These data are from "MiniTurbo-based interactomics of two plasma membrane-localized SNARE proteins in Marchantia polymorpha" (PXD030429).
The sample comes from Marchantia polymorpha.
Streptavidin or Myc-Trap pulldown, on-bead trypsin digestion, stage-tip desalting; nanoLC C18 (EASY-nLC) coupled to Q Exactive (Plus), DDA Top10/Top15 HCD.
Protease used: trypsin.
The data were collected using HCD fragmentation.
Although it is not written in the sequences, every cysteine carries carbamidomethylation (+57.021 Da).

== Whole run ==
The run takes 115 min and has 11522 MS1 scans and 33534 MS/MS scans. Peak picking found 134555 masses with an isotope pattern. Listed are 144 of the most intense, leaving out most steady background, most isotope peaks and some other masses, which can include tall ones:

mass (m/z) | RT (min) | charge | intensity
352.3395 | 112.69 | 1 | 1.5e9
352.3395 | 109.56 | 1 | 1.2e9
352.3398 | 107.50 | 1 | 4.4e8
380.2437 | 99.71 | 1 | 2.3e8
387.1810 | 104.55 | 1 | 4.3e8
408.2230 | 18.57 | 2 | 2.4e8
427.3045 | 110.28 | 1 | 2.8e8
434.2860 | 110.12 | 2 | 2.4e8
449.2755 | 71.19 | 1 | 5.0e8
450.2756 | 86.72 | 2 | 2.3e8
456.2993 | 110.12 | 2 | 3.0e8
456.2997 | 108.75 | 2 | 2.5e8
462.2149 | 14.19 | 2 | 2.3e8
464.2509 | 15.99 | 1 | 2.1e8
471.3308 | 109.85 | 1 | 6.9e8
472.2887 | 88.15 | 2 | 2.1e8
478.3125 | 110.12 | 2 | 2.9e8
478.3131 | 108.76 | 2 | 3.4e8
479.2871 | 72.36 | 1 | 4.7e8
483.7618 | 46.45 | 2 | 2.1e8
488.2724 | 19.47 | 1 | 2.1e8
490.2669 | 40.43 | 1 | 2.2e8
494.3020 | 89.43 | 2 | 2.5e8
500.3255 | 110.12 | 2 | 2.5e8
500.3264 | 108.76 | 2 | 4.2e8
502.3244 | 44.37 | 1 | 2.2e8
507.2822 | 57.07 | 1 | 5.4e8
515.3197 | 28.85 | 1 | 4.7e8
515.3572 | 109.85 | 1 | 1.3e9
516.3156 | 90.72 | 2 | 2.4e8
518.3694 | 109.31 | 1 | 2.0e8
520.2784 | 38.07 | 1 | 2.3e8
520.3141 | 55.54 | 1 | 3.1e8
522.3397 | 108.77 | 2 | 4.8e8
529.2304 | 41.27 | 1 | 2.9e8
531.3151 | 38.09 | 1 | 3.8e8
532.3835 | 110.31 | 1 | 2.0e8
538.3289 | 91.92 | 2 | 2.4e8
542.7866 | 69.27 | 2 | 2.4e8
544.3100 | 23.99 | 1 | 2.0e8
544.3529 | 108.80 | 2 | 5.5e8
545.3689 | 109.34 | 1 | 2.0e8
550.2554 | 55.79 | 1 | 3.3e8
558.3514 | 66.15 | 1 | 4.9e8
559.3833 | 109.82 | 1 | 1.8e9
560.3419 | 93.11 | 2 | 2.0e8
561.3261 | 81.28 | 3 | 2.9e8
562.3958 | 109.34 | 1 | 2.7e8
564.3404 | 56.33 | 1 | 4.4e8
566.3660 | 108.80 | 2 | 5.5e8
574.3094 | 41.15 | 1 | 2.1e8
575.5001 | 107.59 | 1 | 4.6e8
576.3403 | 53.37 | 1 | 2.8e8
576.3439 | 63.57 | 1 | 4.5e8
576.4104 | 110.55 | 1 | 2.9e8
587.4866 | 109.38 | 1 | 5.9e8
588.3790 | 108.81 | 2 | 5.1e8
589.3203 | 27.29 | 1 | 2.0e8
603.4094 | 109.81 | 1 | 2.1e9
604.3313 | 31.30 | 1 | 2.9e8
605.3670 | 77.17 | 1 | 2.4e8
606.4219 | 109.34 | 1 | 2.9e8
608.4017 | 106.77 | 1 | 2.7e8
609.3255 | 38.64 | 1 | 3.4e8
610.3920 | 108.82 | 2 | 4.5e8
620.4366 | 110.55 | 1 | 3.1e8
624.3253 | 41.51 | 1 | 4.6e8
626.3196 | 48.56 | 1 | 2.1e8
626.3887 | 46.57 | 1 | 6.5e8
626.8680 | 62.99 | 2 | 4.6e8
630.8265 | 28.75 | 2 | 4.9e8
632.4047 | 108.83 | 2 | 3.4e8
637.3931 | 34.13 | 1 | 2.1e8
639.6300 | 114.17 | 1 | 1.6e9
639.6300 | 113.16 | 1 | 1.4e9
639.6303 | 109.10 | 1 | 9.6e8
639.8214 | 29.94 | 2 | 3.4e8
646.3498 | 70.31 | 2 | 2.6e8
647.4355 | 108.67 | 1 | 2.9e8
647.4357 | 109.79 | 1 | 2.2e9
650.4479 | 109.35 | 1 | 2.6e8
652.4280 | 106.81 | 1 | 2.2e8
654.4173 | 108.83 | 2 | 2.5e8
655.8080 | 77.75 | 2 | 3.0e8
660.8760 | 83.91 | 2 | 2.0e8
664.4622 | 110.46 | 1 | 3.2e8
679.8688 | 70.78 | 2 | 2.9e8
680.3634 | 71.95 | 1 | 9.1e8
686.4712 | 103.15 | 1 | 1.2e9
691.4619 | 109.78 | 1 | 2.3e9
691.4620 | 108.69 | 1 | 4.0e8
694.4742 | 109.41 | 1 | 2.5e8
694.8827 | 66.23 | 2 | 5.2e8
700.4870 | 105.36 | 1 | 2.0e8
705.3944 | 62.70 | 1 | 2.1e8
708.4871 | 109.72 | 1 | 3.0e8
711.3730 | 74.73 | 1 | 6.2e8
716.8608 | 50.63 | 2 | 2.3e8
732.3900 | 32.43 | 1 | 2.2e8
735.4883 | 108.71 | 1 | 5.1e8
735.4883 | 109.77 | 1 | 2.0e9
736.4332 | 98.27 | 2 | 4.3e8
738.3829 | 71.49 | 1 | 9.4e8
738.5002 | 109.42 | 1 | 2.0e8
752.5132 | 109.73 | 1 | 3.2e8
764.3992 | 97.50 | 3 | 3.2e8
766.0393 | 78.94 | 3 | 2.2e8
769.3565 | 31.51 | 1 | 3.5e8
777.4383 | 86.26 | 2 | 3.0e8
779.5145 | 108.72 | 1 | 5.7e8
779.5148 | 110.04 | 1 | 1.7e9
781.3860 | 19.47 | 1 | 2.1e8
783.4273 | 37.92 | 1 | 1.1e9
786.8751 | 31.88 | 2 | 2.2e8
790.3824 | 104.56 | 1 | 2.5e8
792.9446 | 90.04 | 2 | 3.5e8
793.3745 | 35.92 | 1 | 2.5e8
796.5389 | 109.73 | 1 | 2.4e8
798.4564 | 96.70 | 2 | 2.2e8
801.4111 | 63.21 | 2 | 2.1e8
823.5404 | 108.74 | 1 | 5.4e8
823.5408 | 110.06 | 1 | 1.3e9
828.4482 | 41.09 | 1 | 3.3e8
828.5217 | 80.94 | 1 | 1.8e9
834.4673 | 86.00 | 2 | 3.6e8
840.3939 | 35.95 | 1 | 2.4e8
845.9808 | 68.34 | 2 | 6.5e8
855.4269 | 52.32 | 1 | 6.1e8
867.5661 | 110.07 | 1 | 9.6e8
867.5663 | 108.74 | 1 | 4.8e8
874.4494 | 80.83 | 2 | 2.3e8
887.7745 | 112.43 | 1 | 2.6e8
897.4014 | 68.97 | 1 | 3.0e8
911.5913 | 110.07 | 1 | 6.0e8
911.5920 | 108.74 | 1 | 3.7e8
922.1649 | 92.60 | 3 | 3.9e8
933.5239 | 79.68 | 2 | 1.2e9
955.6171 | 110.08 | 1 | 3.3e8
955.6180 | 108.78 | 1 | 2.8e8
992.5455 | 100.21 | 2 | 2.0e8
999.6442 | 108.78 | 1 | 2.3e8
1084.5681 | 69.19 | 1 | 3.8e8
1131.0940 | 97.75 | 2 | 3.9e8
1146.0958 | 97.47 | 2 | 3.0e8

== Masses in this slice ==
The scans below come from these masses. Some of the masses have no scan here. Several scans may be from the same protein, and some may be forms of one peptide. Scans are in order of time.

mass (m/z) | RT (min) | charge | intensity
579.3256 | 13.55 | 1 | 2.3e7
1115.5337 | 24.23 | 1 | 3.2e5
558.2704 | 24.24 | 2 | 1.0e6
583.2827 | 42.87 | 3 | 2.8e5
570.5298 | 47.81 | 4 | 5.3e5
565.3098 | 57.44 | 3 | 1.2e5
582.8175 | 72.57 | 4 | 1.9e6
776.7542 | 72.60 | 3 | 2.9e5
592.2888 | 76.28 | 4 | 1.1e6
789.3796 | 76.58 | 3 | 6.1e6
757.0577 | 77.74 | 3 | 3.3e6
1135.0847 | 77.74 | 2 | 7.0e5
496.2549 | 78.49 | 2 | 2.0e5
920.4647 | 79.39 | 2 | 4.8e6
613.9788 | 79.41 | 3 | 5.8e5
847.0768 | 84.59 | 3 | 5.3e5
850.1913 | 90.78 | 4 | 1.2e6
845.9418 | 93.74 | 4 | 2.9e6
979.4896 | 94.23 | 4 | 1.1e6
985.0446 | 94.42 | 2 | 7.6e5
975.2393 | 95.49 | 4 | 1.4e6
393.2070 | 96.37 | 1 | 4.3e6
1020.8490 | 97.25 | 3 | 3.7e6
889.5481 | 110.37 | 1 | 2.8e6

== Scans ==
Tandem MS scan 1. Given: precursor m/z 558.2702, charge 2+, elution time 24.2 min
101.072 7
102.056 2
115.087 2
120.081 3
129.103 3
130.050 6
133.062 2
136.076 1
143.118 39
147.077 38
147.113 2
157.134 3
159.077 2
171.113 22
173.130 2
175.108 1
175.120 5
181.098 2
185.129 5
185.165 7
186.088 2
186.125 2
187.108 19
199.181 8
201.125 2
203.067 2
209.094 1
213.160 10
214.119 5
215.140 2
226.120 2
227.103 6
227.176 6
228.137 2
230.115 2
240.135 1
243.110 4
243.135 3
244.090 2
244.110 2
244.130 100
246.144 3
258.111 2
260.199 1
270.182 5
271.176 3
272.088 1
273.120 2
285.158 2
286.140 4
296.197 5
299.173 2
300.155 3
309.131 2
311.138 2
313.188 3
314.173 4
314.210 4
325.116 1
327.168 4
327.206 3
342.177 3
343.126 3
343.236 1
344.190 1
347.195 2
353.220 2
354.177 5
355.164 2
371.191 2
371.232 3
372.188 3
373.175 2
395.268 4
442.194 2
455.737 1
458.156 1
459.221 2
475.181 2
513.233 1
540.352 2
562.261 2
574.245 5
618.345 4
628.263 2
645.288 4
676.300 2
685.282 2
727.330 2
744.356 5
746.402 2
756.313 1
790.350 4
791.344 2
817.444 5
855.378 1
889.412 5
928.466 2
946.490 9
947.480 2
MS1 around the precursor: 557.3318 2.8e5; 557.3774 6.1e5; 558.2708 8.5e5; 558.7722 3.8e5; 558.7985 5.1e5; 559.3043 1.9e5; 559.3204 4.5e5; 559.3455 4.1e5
Peaks accounted for: y1 147.077, y2 244.130, y3 372.188, b2 171.113, b3 286.140, b4 373.175, b7 645.288, b8 744.356, y1-NH3 130.050, y2-H2O 226.120, y2-NH3 227.103, y3-H2O 354.177, b4-H2O 355.164, b5-H2O 442.194, b6-H2O 513.233, b7-NH3 628.263, b8-NH3 727.330, b9-NH3 855.378, a2 143.118, SA internal 159.077, AN internal 186.088, NV-CO internal 186.125, DS internal 203.067, NV internal 214.119, VQ internal 228.137, SAN internal 273.120, ANV internal 285.158, NVQ internal 342.177, immonium Q 101.072
Rank 1: AVDSSANVQPQ - 0.99

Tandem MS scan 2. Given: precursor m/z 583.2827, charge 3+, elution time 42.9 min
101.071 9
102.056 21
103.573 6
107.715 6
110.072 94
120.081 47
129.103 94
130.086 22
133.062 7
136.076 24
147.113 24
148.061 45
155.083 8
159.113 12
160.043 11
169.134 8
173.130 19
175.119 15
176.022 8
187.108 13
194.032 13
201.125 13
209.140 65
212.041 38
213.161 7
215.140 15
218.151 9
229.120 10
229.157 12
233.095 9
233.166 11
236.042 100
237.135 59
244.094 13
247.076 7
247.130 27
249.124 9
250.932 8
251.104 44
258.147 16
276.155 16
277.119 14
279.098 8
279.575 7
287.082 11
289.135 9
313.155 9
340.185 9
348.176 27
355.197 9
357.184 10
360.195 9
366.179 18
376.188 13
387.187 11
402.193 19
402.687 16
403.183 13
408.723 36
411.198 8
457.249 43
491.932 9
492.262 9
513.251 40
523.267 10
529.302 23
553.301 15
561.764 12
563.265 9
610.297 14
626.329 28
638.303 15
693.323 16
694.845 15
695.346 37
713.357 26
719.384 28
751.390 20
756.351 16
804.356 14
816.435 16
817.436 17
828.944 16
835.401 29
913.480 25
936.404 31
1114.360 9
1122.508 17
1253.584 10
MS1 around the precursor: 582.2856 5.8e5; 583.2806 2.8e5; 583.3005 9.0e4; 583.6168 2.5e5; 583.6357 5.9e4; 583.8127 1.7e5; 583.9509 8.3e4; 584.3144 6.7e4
Peaks accounted for: y1 147.113, y2 276.155, y5 693.323, y6^2 411.198, y7 936.404, y9 1122.508, y9^2 561.764, y12^2 756.351, b2 237.135, b3 366.179, b4 513.251, b5 626.329, b6 713.357, b6^2 357.184, y1-H2O 129.103, y1-NH3 130.086, y2-H2O 258.147, y3-H2O 387.187, y6-NH3 804.356, y6-H2O^2 402.193, y6-NH3^2 402.687, b6-H2O 695.346, b6-H2O^2 348.176, a2 209.140, VEF internal 376.188, immonium Q 101.071, immonium E 102.056, immonium H 110.072, immonium F 120.081
Rank 1: HVEFISVDQCKEEK - 0.99
Probable second peptide in the scan: TAHVNSPQPPPVAYNR/3 at m/z 583.30, with y1 175.119, b6 610.297, y6 719.384, y7 816.435, b8 835.401

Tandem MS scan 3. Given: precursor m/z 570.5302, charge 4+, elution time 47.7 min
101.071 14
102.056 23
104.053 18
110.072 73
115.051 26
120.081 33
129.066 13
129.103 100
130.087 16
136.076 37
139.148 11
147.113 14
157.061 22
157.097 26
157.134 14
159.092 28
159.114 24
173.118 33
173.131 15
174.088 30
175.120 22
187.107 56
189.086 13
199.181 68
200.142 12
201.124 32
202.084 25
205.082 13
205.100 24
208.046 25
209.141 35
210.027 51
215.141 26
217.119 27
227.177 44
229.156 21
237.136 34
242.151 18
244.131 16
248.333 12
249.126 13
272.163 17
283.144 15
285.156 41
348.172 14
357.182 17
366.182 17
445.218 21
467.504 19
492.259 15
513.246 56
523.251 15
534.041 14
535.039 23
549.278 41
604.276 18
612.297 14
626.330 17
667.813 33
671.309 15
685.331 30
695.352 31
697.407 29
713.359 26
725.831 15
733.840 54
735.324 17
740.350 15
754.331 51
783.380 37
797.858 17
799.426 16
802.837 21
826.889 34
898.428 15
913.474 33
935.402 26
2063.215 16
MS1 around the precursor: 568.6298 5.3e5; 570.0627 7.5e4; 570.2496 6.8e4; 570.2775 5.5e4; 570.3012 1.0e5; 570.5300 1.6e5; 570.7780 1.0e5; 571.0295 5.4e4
Peaks accounted for: y1 175.120, y4 492.259, y5 549.278, y10^2 612.297, y12^2 733.840, y13^2 783.380, y14^2 826.889, b2 237.136, b3 366.182, b4 513.246, b5 626.330, b6 713.359, b6^2 357.182, y11-NH3^2 667.813, b3-H2O 348.172, b6-H2O 695.352, a2 209.141, immonium Q 101.071, immonium E 102.056, immonium H 110.072, immonium F 120.081, immonium Y 136.076
Rank 1: HVEFISVDQCKEEKGGPYR isolated at M+1 - 0.99

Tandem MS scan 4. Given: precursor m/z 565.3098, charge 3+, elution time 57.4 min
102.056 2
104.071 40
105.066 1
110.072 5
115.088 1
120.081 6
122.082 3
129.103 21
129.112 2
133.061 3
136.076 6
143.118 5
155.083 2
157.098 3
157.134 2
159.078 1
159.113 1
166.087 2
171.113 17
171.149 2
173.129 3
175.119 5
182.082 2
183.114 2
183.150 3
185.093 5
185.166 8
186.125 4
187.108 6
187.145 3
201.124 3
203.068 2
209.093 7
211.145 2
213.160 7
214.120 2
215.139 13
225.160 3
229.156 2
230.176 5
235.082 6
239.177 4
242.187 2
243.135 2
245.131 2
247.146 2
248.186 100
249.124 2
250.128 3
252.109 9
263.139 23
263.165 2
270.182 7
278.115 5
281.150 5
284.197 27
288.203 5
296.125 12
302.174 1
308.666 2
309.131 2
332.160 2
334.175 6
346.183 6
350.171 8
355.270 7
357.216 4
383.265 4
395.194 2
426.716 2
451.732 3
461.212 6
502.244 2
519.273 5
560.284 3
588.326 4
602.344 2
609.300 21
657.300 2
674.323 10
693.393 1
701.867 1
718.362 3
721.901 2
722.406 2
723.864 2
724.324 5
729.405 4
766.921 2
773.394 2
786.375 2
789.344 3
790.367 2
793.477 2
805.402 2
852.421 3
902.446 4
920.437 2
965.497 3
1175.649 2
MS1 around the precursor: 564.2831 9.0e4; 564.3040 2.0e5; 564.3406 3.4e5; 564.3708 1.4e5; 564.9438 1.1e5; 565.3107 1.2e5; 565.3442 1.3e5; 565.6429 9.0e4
Peaks accounted for: y1 175.119, y5 609.300, y6 724.324, y7 852.421, y7^2 426.716, y8 965.497, y10 1175.649, y10^2 588.326, y12^2 693.393, y13^2 721.901, b2 252.109, b3 309.131, b5 519.273, b6^2 308.666, b7 729.405, b2-NH3 235.082, b5-NH3 502.244, immonium H 110.072, immonium R 129.112, immonium Y 136.076, y13^2 iso1 722.406
Rank 1: NHGPIPILKDPSSYR - 0.90

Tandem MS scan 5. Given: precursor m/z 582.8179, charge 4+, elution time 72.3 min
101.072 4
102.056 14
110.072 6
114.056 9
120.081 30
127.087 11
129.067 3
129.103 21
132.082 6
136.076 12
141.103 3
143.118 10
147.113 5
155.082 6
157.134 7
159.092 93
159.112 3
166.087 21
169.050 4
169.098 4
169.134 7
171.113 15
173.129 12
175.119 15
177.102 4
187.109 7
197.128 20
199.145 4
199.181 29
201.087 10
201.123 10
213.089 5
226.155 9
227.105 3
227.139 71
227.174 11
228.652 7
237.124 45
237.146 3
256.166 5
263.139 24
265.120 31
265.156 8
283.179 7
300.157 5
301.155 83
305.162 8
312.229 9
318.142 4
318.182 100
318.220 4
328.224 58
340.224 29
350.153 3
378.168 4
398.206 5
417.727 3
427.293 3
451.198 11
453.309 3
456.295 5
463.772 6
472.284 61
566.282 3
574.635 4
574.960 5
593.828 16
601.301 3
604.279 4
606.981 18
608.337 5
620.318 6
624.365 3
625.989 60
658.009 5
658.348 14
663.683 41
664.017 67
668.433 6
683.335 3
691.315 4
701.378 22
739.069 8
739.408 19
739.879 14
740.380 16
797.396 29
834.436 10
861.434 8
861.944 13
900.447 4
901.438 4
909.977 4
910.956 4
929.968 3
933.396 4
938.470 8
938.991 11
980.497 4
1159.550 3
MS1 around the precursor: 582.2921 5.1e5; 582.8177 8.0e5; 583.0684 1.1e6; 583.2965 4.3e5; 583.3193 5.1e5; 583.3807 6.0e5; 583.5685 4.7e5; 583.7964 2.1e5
Peaks accounted for: y1 175.119, y4 456.295, y4^2 228.652, y8^2 472.284, y10^2 593.828, y11^2 658.348, y12^2 739.879, y13^2 797.396, y14^2 861.434, y14^3 574.635, y15^2 909.977, y15^3 606.981, y16^2 938.470, y16^3 625.989, y17^3 663.683, y18^3 701.378, y19^3 739.069, b1 114.056, b2 227.139, b3 340.224, b4 453.309, y8-NH3^2 463.772, y16-NH3^2 929.968, b11-NH3^2 620.318, a2 199.145, a3 312.229, GPK internal 283.179, GPKD internal 398.206, immonium E 102.056, immonium H 110.072, immonium Y 136.076, y17^3 iso1 664.017, y19^3 iso1 739.408, y12^2 iso1 740.380
Rank 1: [Acetyl]-ALLIGPKDYENEPPRHPALR - 0.99

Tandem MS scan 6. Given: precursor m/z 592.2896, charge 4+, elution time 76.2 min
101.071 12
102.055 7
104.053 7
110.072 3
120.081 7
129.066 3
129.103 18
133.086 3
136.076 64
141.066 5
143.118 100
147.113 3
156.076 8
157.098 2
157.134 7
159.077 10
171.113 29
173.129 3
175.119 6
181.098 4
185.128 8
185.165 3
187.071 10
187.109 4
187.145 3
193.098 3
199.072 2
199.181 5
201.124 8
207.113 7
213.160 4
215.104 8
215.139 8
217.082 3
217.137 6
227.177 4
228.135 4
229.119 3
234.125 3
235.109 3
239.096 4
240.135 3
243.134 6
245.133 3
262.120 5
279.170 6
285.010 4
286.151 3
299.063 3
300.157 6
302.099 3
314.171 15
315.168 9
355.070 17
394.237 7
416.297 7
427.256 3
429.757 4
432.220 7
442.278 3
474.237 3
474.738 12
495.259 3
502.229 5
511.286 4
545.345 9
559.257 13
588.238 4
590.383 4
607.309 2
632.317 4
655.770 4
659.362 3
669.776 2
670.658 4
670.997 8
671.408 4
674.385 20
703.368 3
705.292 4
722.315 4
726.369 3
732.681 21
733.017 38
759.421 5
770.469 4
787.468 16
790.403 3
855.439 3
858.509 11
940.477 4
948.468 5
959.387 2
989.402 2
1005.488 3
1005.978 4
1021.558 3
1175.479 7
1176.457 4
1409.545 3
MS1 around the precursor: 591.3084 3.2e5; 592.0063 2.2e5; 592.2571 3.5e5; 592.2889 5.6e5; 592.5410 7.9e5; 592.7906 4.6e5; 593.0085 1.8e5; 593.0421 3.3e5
Peaks accounted for: y1 147.113, y3 416.297, y4 545.345, y5 674.385, y6 787.468, y6^2 394.237, y7 858.509, y7^2 429.757, y8 1021.558, y8^2 511.286, y12^2 726.369, y16^3 632.317, y17^2 1005.488, y17^3 670.658, y19^3 732.681, b2 171.113, b3 228.135, y1-H2O 129.103, a2 143.118, VG internal 157.098, AL-CO internal 157.134, GE-CO internal 159.077, VT-CO internal 173.129, AL internal 185.128, GE internal 187.071, DV-CO internal 187.109, TD-H2O internal 199.072, VT internal 201.124, YA-CO internal 207.113, DV internal 215.104, LE-CO internal 215.139, TD internal 217.082, YA internal 235.109, LE internal 243.134, GED internal 302.099, ALE internal 314.171, immonium E 102.055, immonium Y 136.076, y17^3 iso1 670.997, y19^3 iso1 733.017
Rank 1: AVGEDGEEKDVTDYALEELRK - 0.99

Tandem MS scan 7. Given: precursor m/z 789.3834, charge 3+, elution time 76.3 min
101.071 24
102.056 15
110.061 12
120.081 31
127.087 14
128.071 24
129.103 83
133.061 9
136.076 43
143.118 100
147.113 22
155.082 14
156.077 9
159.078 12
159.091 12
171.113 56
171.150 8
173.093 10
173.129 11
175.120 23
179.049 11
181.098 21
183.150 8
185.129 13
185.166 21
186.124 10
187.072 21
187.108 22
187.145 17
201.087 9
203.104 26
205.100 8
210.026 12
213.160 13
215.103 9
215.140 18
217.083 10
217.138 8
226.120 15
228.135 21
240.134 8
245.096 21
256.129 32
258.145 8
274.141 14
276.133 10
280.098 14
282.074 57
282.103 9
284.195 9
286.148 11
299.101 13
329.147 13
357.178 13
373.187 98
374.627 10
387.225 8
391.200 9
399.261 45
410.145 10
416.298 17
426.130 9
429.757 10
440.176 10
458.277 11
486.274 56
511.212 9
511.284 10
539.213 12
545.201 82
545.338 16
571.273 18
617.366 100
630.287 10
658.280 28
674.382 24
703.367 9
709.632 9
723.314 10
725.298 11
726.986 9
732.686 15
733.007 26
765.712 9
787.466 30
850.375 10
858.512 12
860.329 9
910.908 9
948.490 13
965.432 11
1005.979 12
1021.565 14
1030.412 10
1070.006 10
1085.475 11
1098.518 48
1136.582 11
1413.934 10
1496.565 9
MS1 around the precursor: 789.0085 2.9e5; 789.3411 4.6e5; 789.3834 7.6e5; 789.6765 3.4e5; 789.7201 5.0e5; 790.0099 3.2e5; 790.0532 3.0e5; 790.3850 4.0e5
Same neutral mass as scan 6, in a different charge state and at about the same time. Recurring here: scan 6's y4, y5, y6, y7, y7^2, y8, y8^2 and y19^3.
Peaks accounted for: y1 147.113, y3 416.298, y4 545.338, y5 674.382, y6 787.466, y7 858.512, y7^2 429.757, y8 1021.565, y8^2 511.284, y9 1136.582, y18^2 1070.006, y19^2 1098.518, y19^3 732.686, b2 171.113, b3 228.135, b4 357.178, y1-H2O 129.103, b6-H2O 511.212, a2 143.118, immonium E 102.056, immonium Y 136.076
Rank 1: AVGEDGEEKDVTDYALEELRK - 0.99

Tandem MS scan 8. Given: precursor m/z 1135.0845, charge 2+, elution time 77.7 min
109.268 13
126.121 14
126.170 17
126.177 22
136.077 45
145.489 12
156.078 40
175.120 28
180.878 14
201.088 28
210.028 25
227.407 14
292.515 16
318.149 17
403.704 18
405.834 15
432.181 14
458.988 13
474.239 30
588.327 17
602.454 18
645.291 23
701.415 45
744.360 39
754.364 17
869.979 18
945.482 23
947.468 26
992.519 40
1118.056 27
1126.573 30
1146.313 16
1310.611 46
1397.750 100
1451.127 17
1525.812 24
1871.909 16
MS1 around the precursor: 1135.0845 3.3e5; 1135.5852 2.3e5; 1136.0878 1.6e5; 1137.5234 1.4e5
Against scan 1, this peptide measures about 1153.63 Da heavier. Recurring here: that scan's b7 and b8. Shifted by that mass: scan 1's y2 to 1397.750 (y11 here), y3 to 1525.812 (y12 here).
Peaks accounted for: y1 175.120, y4 588.327, y5 701.415, y7 945.482, y11 1397.750, y12 1525.812, y14^2 869.979, y17^2 992.519, b7 645.291, b8 744.360, parent-NH3^2 1126.573
Rank 1: AVDSSANVQPQKVEDIWNLR - 0.90

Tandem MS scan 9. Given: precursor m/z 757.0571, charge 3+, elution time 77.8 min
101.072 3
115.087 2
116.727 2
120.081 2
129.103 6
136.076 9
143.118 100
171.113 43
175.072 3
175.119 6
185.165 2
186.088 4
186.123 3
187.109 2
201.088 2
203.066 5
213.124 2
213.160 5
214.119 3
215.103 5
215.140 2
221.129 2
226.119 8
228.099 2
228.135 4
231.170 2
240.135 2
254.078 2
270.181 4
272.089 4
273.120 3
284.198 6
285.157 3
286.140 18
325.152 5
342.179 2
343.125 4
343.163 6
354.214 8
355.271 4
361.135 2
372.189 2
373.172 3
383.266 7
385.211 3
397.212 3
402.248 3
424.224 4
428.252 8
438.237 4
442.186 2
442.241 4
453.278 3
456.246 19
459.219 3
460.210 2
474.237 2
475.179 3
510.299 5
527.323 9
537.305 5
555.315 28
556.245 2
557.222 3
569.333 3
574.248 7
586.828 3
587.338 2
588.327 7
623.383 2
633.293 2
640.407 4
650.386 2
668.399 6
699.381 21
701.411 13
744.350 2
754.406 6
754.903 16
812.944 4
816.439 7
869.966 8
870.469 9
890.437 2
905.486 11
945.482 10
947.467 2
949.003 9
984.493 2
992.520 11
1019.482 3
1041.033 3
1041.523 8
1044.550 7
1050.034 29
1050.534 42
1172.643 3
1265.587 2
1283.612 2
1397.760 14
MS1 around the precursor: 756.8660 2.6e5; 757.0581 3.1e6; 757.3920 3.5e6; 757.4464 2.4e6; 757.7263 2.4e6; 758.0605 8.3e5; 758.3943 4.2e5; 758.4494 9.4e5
The same neutral mass as scan 8, at another charge and at about the same time. The peaks in common include that scan's b8, y1, y4, y5, y7, y11, y14^2 and y17^2.
Peaks accounted for: y1 175.119, y3 402.248, y4 588.327, y5 701.411, y6 816.439, y7 945.482, y8 1044.550, y9 1172.643, y9^2 586.828, y11 1397.760, y11^2 699.381, y13^2 812.944, y14^2 869.966, y15^2 905.486, y16^2 949.003, y17^2 992.520, y18^2 1050.034, b2 171.113, b3 286.140, b4 373.172, b5 460.210, b8 744.350, y12-H2O^2 754.406, y12-NH3^2 754.903, y18-H2O^2 1041.033, y18-NH3^2 1041.523, a2 143.118, SS internal 175.072, AN internal 186.088, NV-CO internal 186.123, VD-CO internal 187.109, DS internal 203.066, NV internal 214.119, VD internal 215.103, QP internal 226.119, VQ internal 228.135, SAN internal 273.120, ANV internal 285.157, NVQ internal 342.179, PQK internal 354.214, DSSA internal 361.135, SANV internal 372.189, immonium Q 101.072, y14^2 iso1 870.469, y18^2 iso1 1050.534
Rank 1: AVDSSANVQPQKVEDIWNLR - 0.99

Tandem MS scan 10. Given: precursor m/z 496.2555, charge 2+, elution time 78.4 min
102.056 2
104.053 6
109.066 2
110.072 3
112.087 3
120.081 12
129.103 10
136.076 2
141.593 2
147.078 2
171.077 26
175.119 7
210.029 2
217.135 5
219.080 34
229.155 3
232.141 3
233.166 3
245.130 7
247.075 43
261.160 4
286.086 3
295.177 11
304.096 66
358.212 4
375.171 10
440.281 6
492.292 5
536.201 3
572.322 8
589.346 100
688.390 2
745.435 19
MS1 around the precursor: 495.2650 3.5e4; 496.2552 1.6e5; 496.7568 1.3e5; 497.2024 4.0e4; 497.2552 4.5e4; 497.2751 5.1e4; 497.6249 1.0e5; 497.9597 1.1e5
Peaks accounted for: y1 175.119, y2 232.141, y4 492.292, y5 589.346, y5^2 295.177, y7 745.435, b2 247.075, b3 304.096, y5-NH3 572.322, b3-H2O 286.086, a2 219.080, PF-CO internal 217.135, FL-CO internal 233.166, PF internal 245.130, FL internal 261.160, PFL internal 358.212, immonium M 104.053, immonium R-NH3 112.087, immonium F 120.081
Rank 1: DMGVPFLGR - 0.99

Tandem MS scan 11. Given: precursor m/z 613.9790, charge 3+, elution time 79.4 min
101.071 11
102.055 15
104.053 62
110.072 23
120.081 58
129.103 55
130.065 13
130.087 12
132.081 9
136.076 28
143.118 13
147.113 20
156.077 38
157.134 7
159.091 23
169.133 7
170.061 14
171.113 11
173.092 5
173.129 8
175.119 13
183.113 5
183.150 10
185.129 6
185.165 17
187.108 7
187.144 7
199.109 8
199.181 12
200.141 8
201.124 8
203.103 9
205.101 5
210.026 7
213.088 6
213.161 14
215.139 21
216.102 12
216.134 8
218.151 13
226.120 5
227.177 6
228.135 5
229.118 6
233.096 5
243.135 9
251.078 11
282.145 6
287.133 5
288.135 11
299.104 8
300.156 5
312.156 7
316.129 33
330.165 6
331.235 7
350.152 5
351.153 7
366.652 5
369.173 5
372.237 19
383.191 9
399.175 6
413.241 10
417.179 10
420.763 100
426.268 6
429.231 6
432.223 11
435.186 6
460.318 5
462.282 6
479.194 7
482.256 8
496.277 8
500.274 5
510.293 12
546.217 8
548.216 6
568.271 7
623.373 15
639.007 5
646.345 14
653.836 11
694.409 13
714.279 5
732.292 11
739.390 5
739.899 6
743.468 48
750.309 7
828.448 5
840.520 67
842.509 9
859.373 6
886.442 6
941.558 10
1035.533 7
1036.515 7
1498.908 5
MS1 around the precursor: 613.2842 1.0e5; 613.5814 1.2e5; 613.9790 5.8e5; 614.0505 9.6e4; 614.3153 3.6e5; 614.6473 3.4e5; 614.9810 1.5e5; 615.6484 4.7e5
Peaks accounted for: y1 147.113, y2 218.151, y3 331.235, y7 743.468, y7^2 372.237, y8 840.520, y8^2 420.763, b2 316.129, b3 479.194, y1-H2O 129.103, y1-NH3 130.087, y2-H2O 200.141, y2-NH3 201.124, y9-H2O^2 462.282, b4-H2O 548.216, b6-H2O 750.309, a2 288.135, PTT-H2O internal 282.145, PTT internal 300.156, PTTI internal 413.241, PPTTI internal 510.293, immonium E 102.055, immonium M 104.053, immonium Y 136.076, immonium W 159.091
Rank 1: WEYSTTMTPPTTIIAK - 0.99

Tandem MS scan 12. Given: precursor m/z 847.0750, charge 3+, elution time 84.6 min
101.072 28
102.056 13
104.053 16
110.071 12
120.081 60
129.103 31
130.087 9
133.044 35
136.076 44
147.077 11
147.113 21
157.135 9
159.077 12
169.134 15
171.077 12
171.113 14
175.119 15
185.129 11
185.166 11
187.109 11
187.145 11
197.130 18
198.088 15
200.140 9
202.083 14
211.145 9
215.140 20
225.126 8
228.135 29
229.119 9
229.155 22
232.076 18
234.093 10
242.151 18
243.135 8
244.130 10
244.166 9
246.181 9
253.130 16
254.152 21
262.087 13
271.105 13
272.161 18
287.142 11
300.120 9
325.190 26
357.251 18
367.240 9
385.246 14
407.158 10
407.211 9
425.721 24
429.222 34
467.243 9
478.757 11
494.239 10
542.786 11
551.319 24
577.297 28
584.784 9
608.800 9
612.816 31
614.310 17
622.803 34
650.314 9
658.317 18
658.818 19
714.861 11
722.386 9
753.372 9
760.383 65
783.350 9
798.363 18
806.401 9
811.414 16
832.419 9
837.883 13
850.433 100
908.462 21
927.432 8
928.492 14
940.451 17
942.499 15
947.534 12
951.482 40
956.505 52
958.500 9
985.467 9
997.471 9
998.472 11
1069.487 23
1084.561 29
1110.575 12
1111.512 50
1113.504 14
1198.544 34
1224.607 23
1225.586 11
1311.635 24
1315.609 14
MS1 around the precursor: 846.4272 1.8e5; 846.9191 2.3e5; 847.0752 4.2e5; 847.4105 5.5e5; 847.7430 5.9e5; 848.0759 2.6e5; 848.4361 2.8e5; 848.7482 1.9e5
Peaks accounted for: y1 147.113, y5 551.319, y7 753.372, y8 850.433, y8^2 425.721, y9 951.482, y10 1111.512, y11 1224.607, b6 760.383, b7^2 429.222, b8 956.505, b8^2 478.757, b9 1084.561, b9^2 542.786, b10^2 622.803, b11^2 658.317, b12^2 714.861, y1-H2O 129.103, y1-NH3 130.087, y8-H2O 832.419, y9-H2O^2 467.243, y14-H2O^2 783.350, b3-H2O^2 175.119, PSD internal 300.120, PVQ internal 325.190, DGSF internal 407.158, immonium Q 101.072, immonium M 104.053, immonium F 120.081, immonium C(cam) 133.044, b11^2 iso1 658.818
Rank 1: RPLMDFPVQCAICTPSDGSFIK - 0.99

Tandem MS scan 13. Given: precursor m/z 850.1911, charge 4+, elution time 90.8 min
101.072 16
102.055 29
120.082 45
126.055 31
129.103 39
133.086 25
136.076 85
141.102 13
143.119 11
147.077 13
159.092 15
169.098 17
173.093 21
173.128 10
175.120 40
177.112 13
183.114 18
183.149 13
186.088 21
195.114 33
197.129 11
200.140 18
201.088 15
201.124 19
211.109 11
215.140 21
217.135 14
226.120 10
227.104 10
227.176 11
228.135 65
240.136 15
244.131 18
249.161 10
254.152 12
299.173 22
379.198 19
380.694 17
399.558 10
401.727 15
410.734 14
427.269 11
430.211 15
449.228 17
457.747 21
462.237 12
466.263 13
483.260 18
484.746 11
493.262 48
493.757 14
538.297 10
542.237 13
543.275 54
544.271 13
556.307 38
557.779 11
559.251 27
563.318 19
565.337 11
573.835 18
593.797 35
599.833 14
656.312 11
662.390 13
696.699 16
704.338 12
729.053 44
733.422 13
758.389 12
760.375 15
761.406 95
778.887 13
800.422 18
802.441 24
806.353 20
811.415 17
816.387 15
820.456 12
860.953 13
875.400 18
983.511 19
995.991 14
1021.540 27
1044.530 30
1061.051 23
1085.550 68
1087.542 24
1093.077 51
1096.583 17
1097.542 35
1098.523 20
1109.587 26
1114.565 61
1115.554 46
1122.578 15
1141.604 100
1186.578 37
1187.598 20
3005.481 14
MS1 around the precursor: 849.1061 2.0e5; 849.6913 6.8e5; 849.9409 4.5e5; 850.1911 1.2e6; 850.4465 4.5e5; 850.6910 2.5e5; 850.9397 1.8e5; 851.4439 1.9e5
Peaks accounted for: y1 175.120, y5 760.375, y5^2 380.694, y6 875.400, y8 1085.550, y8^2 543.275, y9 1186.578, y9^2 593.797, y18^2 1044.530, y18^3 696.699, y19^2 1093.077, y19^3 729.053, y20^2 1141.604, y20^3 761.406, b2 228.135, b3 299.173, b4 427.269, b5 556.307, b7 800.422, b8^2 457.747, b9^2 493.262, b10 1114.565, b10^2 557.779, y6-CH4SO 811.415, b2-NH3 211.109, b5-H2O 538.297, b8-NH3^2 449.228, b9-NH3^2 484.746, b10-NH3 1097.542, b21-H2O^2 1096.583, a2 200.140, AE-CO internal 173.093, NA internal 186.088, PP internal 195.114, IT-H2O internal 197.129, AE internal 201.088, IT internal 215.140, EP internal 227.104, PPPS internal 379.198, PFNA internal 430.211, PFNAE internal 559.251, PPPSAL internal 563.318, PPSALV internal 565.337, immonium E 102.055, immonium F 120.082, immonium Y 136.076
Rank 1: INAKEPFNAEPPPSALVASYITPIDM[Oxidation]FYKR isolated at M+2 - 0.99

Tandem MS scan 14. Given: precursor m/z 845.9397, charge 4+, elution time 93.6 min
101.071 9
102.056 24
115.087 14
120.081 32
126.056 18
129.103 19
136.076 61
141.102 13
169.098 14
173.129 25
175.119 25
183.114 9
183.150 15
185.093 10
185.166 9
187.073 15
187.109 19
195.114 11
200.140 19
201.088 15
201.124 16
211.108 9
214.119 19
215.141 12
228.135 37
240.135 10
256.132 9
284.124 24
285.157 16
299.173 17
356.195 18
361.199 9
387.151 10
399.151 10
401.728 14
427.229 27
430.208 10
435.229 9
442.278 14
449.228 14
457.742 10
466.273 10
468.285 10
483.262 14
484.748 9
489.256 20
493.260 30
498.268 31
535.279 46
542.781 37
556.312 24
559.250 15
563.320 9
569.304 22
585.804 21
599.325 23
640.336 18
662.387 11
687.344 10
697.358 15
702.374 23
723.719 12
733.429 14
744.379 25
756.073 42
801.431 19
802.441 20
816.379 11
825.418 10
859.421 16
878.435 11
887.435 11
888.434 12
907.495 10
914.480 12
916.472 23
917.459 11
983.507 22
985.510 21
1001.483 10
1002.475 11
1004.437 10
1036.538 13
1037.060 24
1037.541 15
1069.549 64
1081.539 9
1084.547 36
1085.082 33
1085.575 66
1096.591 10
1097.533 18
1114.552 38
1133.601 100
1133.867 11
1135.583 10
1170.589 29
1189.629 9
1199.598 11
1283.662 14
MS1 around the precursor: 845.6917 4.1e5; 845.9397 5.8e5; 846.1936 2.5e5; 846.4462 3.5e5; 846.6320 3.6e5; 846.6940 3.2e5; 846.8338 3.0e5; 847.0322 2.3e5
Peaks accounted for: y1 175.119, y3 466.273, y5 744.379, y6 859.421, y6^2 430.208, y8 1069.549, y8^2 535.279, y9 1170.589, y9^2 585.804, y10 1283.662, y18^2 1036.538, y19^2 1085.082, y19^3 723.719, y20^2 1133.601, y20^3 756.073, b2 228.135, b3 299.173, b5 556.312, b8 914.480, b8^2 457.742, b9 985.510, b9^2 493.260, b10 1114.552, y21-NH3^2 1189.629, b2-NH3 211.108, b8-NH3^2 449.228, b9-NH3^2 484.748, b10-NH3 1097.533, b21-H2O^2 1096.591, a2 200.140, PS internal 185.093, PP internal 195.114, AE internal 201.088, IT internal 215.141, PSA internal 256.132, PSALV internal 468.285, PFNAE internal 559.250, PPPSAL internal 563.320, immonium E 102.056, immonium F 120.081, immonium Y 136.076, y19^2 iso1 1085.575
Rank 1: INAKEPFNAEPPPSALVASYITPIDMFYKR isolated at M+1 - 0.99

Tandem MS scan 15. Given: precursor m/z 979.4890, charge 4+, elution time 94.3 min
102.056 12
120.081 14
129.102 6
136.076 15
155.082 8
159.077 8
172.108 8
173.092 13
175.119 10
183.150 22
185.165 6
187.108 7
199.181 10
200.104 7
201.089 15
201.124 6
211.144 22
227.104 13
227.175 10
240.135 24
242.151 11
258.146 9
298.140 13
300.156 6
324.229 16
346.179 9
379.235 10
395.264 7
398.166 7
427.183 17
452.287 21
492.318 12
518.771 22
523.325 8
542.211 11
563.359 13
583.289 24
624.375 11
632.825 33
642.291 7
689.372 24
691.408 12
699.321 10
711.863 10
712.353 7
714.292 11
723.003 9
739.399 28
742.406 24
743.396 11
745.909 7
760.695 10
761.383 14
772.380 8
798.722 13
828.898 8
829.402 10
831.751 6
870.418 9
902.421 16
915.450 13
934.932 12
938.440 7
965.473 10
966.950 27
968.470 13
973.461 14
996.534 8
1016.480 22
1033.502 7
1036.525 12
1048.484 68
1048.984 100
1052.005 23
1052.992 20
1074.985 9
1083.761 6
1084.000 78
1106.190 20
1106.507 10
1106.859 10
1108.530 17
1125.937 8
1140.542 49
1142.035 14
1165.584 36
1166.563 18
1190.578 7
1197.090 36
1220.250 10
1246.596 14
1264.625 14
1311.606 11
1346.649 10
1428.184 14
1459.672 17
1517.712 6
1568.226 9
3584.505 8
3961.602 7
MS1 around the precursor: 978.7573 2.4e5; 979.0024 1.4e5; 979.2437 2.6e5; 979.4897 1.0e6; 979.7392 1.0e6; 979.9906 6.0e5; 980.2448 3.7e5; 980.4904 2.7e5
Peaks accounted for: y1 175.119, y6 742.406, y14^2 828.898, y15^2 902.421, y16^2 966.950, y17^2 1048.484, y17^3 699.321, y18^2 1084.000, y18^3 723.003, y19^2 1140.542, y19^3 760.695, y20^2 1197.090, y21^2 1246.596, y23^2 1346.649, y25^3 973.461, b2 159.077, b3 258.146, b10 996.534, y17-CH4SO^2 1016.480, y18-CH4SO^2 1052.005, y18-H2O^2 1074.985, b3-H2O 240.135, b6-H2O 563.359, b7-H2O 691.408, PEA internal 298.140, AEV internal 300.156, PLL internal 324.229, PEAE internal 427.183, PLLQ internal 452.287, PLLQA internal 523.325, PLLQAT internal 624.375, immonium E 102.056, immonium Y 136.076, y14^2 iso1 829.402, y17^2 iso1 1048.984
Rank 1: ASVPLLQATDPEAEVLLAYEM[Oxidation]NGEELTRDHGYPLR isolated at M+1 - 0.90

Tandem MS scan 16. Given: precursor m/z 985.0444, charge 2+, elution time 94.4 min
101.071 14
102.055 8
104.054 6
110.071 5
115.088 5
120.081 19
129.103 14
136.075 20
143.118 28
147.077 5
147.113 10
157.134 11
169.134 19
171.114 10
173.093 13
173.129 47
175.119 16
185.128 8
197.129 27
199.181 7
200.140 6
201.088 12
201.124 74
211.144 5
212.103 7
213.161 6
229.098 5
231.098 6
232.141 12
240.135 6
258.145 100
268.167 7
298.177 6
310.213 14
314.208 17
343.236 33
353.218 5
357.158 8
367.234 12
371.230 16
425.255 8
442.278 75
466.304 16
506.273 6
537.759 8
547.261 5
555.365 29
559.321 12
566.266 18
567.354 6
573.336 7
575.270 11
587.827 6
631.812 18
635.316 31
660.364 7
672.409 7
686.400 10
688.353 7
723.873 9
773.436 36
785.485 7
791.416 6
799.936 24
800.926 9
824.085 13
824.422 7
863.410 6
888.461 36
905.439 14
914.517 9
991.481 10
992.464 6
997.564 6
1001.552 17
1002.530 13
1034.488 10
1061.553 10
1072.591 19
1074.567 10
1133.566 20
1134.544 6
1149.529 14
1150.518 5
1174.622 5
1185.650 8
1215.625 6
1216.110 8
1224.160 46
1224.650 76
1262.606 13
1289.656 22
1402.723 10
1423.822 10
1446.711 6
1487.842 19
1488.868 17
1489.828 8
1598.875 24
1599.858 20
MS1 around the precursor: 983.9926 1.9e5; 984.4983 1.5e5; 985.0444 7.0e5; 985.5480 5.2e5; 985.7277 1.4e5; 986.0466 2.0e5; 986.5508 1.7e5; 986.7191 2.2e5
Peaks accounted for: y1 147.113, y5 573.336, y6 660.364, y7 791.416, y8 905.439, y9 1034.488, y10 1133.566, y12 1289.656, y13 1402.723, y15 1598.875, y15^2 799.936, b2 201.124, b3 258.145, b4 371.230, b6 567.354, y1-H2O 129.103, y11-NH3 1215.625, b3-H2O 240.135, b4-H2O 353.218, a2 173.129, a4 343.236, GIP internal 268.167, IPV internal 310.213, VGIP internal 367.234, PVLGV internal 466.304, immonium Q 101.071, immonium E 102.055, immonium M 104.054
Rank 1: TVGIPVLGVVENMSGLQQK - 0.99

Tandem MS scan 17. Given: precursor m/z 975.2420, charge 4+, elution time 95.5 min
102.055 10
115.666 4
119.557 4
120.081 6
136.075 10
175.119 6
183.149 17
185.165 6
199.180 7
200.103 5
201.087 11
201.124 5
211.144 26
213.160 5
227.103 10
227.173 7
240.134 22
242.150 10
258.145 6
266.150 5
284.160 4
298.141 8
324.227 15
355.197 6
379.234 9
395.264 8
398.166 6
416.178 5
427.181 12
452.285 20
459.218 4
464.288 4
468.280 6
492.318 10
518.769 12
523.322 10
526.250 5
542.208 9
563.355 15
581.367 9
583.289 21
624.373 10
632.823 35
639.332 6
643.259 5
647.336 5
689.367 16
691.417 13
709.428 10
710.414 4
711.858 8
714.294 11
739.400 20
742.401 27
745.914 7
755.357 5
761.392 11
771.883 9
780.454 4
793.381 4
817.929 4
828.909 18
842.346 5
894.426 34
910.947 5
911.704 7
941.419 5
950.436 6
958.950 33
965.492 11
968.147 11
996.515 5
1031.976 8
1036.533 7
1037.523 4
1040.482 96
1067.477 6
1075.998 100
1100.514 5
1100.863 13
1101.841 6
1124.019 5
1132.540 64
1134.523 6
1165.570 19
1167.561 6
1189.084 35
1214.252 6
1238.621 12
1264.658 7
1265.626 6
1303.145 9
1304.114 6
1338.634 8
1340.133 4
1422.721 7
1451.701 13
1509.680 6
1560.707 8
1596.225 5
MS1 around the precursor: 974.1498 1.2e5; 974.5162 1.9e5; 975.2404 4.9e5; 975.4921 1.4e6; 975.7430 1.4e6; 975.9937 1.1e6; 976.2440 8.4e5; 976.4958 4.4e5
Peaks accounted for: y1 175.119, y6 742.401, y13^2 771.883, y14^2 828.909, y15^2 894.426, y16^2 958.950, y17^2 1040.482, y18^2 1075.998, y19^2 1132.540, y19^3 755.357, y20^2 1189.084, y21^2 1238.621, y22^2 1303.145, y25^2 1451.701, y25^3 968.147, b3 258.145, b4 355.197, b5 468.280, b6 581.367, b7 709.428, b8 780.454, b14 1422.721, y4-NH3^2 266.150, y8-NH3 996.515, y16-NH3^2 950.436, y17-NH3^2 1031.976, y18-NH3^2 1067.477, y19-NH3^2 1124.019, b3-H2O 240.134, b6-H2O 563.355, b7-H2O 691.417, PL-CO internal 183.149, VL-CO internal 185.165, LL-CO internal 199.180, QA internal 200.103, EA internal 201.087, PL internal 211.144, VL internal 213.160, PE internal 227.103, LL internal 227.173, LQ internal 242.150, SVP internal 284.160, PEA internal 298.141, PLL internal 324.227, QATD internal 416.178, PEAE internal 427.181, PLLQ internal 452.285, PLLQA internal 523.322, PEAEV internal 526.250, PLLQAT internal 624.373, PEAEVL internal 639.332, immonium E 102.055, immonium Y 136.075
Rank 1: ASVPLLQATDPEAEVLLAYEMNGEELTRDHGYPLR - 0.99

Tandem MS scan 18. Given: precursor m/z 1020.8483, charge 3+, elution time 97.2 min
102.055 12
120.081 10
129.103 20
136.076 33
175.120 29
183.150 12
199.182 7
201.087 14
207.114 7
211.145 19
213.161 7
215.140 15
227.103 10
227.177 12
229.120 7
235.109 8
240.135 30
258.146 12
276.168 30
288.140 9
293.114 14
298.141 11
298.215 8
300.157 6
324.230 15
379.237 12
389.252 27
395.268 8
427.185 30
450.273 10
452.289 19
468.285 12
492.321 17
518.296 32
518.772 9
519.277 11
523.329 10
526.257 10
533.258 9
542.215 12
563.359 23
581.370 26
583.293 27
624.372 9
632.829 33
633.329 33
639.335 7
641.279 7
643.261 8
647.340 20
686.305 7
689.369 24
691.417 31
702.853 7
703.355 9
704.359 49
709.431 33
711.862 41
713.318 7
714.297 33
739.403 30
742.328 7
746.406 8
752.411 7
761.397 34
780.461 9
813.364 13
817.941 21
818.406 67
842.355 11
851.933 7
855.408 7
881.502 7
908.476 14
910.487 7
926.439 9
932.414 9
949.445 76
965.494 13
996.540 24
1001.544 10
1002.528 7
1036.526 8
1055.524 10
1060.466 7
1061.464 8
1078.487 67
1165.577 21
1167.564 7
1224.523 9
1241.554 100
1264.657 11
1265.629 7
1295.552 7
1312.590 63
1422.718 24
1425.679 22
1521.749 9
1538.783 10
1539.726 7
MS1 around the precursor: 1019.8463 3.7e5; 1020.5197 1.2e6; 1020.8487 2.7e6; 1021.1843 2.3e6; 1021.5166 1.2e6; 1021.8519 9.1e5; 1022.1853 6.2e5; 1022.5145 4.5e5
Peaks accounted for: y1 175.120, y2 276.168, y3 389.252, y4 518.296, y5 647.340, y6 704.359, y7 818.406, y8 949.445, y9 1078.487, y10 1241.554, y11 1312.590, y12 1425.679, b3 258.146, b5 468.285, b6 581.370, b7 709.431, b8 780.461, b10 996.540, b14 1422.718, y8-NH3 932.414, y9-NH3 1061.464, y10-NH3 1224.523, y11-NH3 1295.552, b3-H2O 240.135, b5-H2O 450.273, b6-H2O 563.359, b7-H2O 691.417, PL-CO internal 183.150, LL-CO internal 199.182, EA internal 201.087, AY-CO internal 207.114, PL internal 211.145, VL internal 213.161, LT internal 215.140, PE internal 227.103, LL internal 227.177, EV internal 229.120, AY internal 235.109, YE internal 293.114, PEA internal 298.141, LLA internal 298.215, AEV internal 300.157, PLL internal 324.230, PEAE internal 427.185, PLLQ internal 452.289, PLLQA internal 523.329, PEAEV internal 526.257, PLLQAT internal 624.372, PEAEVL internal 639.335, immonium E 102.055, immonium Y 136.076
Rank 1: ASVPLLQATDPEAEVLLAYEMNGEELTR isolated at M+1 - 0.99

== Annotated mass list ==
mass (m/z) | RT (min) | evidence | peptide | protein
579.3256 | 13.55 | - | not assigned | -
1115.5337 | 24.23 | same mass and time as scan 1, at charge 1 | AVDSSANVQPQ | Sulfite oxidase (A0AAF6B1D1)
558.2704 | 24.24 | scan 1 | AVDSSANVQPQ | Sulfite oxidase (A0AAF6B1D1)
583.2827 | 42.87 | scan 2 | HVEFISVDQCKEEK | Sulfite oxidase (A0AAF6B1D1)
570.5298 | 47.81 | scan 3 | HVEFISVDQCKEEKGGPYR isolated at M+1 | Sulfite oxidase (A0AAF6B1D1)
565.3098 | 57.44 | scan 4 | NHGPIPILKDPSSYR | Sulfite oxidase (A0AAF6B1D1)
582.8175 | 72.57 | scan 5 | [Acetyl]-ALLIGPKDYENEPPRHPALR | Sulfite oxidase (A0AAF6B1D1)
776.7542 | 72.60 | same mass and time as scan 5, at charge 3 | [Acetyl]-ALLIGPKDYENEPPRHPALR | Sulfite oxidase (A0AAF6B1D1)
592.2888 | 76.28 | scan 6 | AVGEDGEEKDVTDYALEELRK | NBP35
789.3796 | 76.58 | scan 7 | AVGEDGEEKDVTDYALEELRK | NBP35
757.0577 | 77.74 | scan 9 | AVDSSANVQPQKVEDIWNLR | Sulfite oxidase (A0AAF6B1D1)
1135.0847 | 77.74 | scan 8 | AVDSSANVQPQKVEDIWNLR | Sulfite oxidase (A0AAF6B1D1)
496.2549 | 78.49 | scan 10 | DMGVPFLGR | NBP35
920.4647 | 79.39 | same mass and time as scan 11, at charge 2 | WEYSTTMTPPTTIIAK | Sulfite oxidase (A0AAF6B1D1)
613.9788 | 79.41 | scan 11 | WEYSTTMTPPTTIIAK | Sulfite oxidase (A0AAF6B1D1)
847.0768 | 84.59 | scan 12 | RPLMDFPVQCAICTPSDGSFIK | Sulfite oxidase (A0AAF6B1D1)
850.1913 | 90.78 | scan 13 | INAKEPFNAEPPPSALVASYITPIDM[Oxidation]FYKR isolated at M+2 | Sulfite oxidase (A0AAF6B1D1)
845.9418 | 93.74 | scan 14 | INAKEPFNAEPPPSALVASYITPIDMFYKR isolated at M+1 | Sulfite oxidase (A0AAF6B1D1)
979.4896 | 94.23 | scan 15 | ASVPLLQATDPEAEVLLAYEM[Oxidation]NGEELTRDHGYPLR isolated at M+1 | Sulfite oxidase (A0AAF6B1D1)
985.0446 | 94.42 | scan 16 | TVGIPVLGVVENMSGLQQK | NBP35
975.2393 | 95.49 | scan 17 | ASVPLLQATDPEAEVLLAYEMNGEELTRDHGYPLR | Sulfite oxidase (A0AAF6B1D1)
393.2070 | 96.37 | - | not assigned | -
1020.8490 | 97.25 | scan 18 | ASVPLLQATDPEAEVLLAYEMNGEELTR isolated at M+1 | Sulfite oxidase (A0AAF6B1D1)
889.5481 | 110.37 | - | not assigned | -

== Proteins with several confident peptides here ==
- Scans 1, 2, 3, 4, 5, 8, 9, 11, 12, 13, 14, 15, 17 and 18: 11 peptides of Sulfite oxidase (Mp_3g16210, A0AAF6B1D1). These scans cover residues 2-66, 154-207, 259-280 and 345-380 of its 403 residues.
- Scans 6, 7, 10 and 16: 3 peptides of Cytosolic Fe-S cluster assembly factor NBP35 (NBP35, A0A176VSU4). These scans cover residues 233-251, 259-279 and 306-314 of its 360 residues.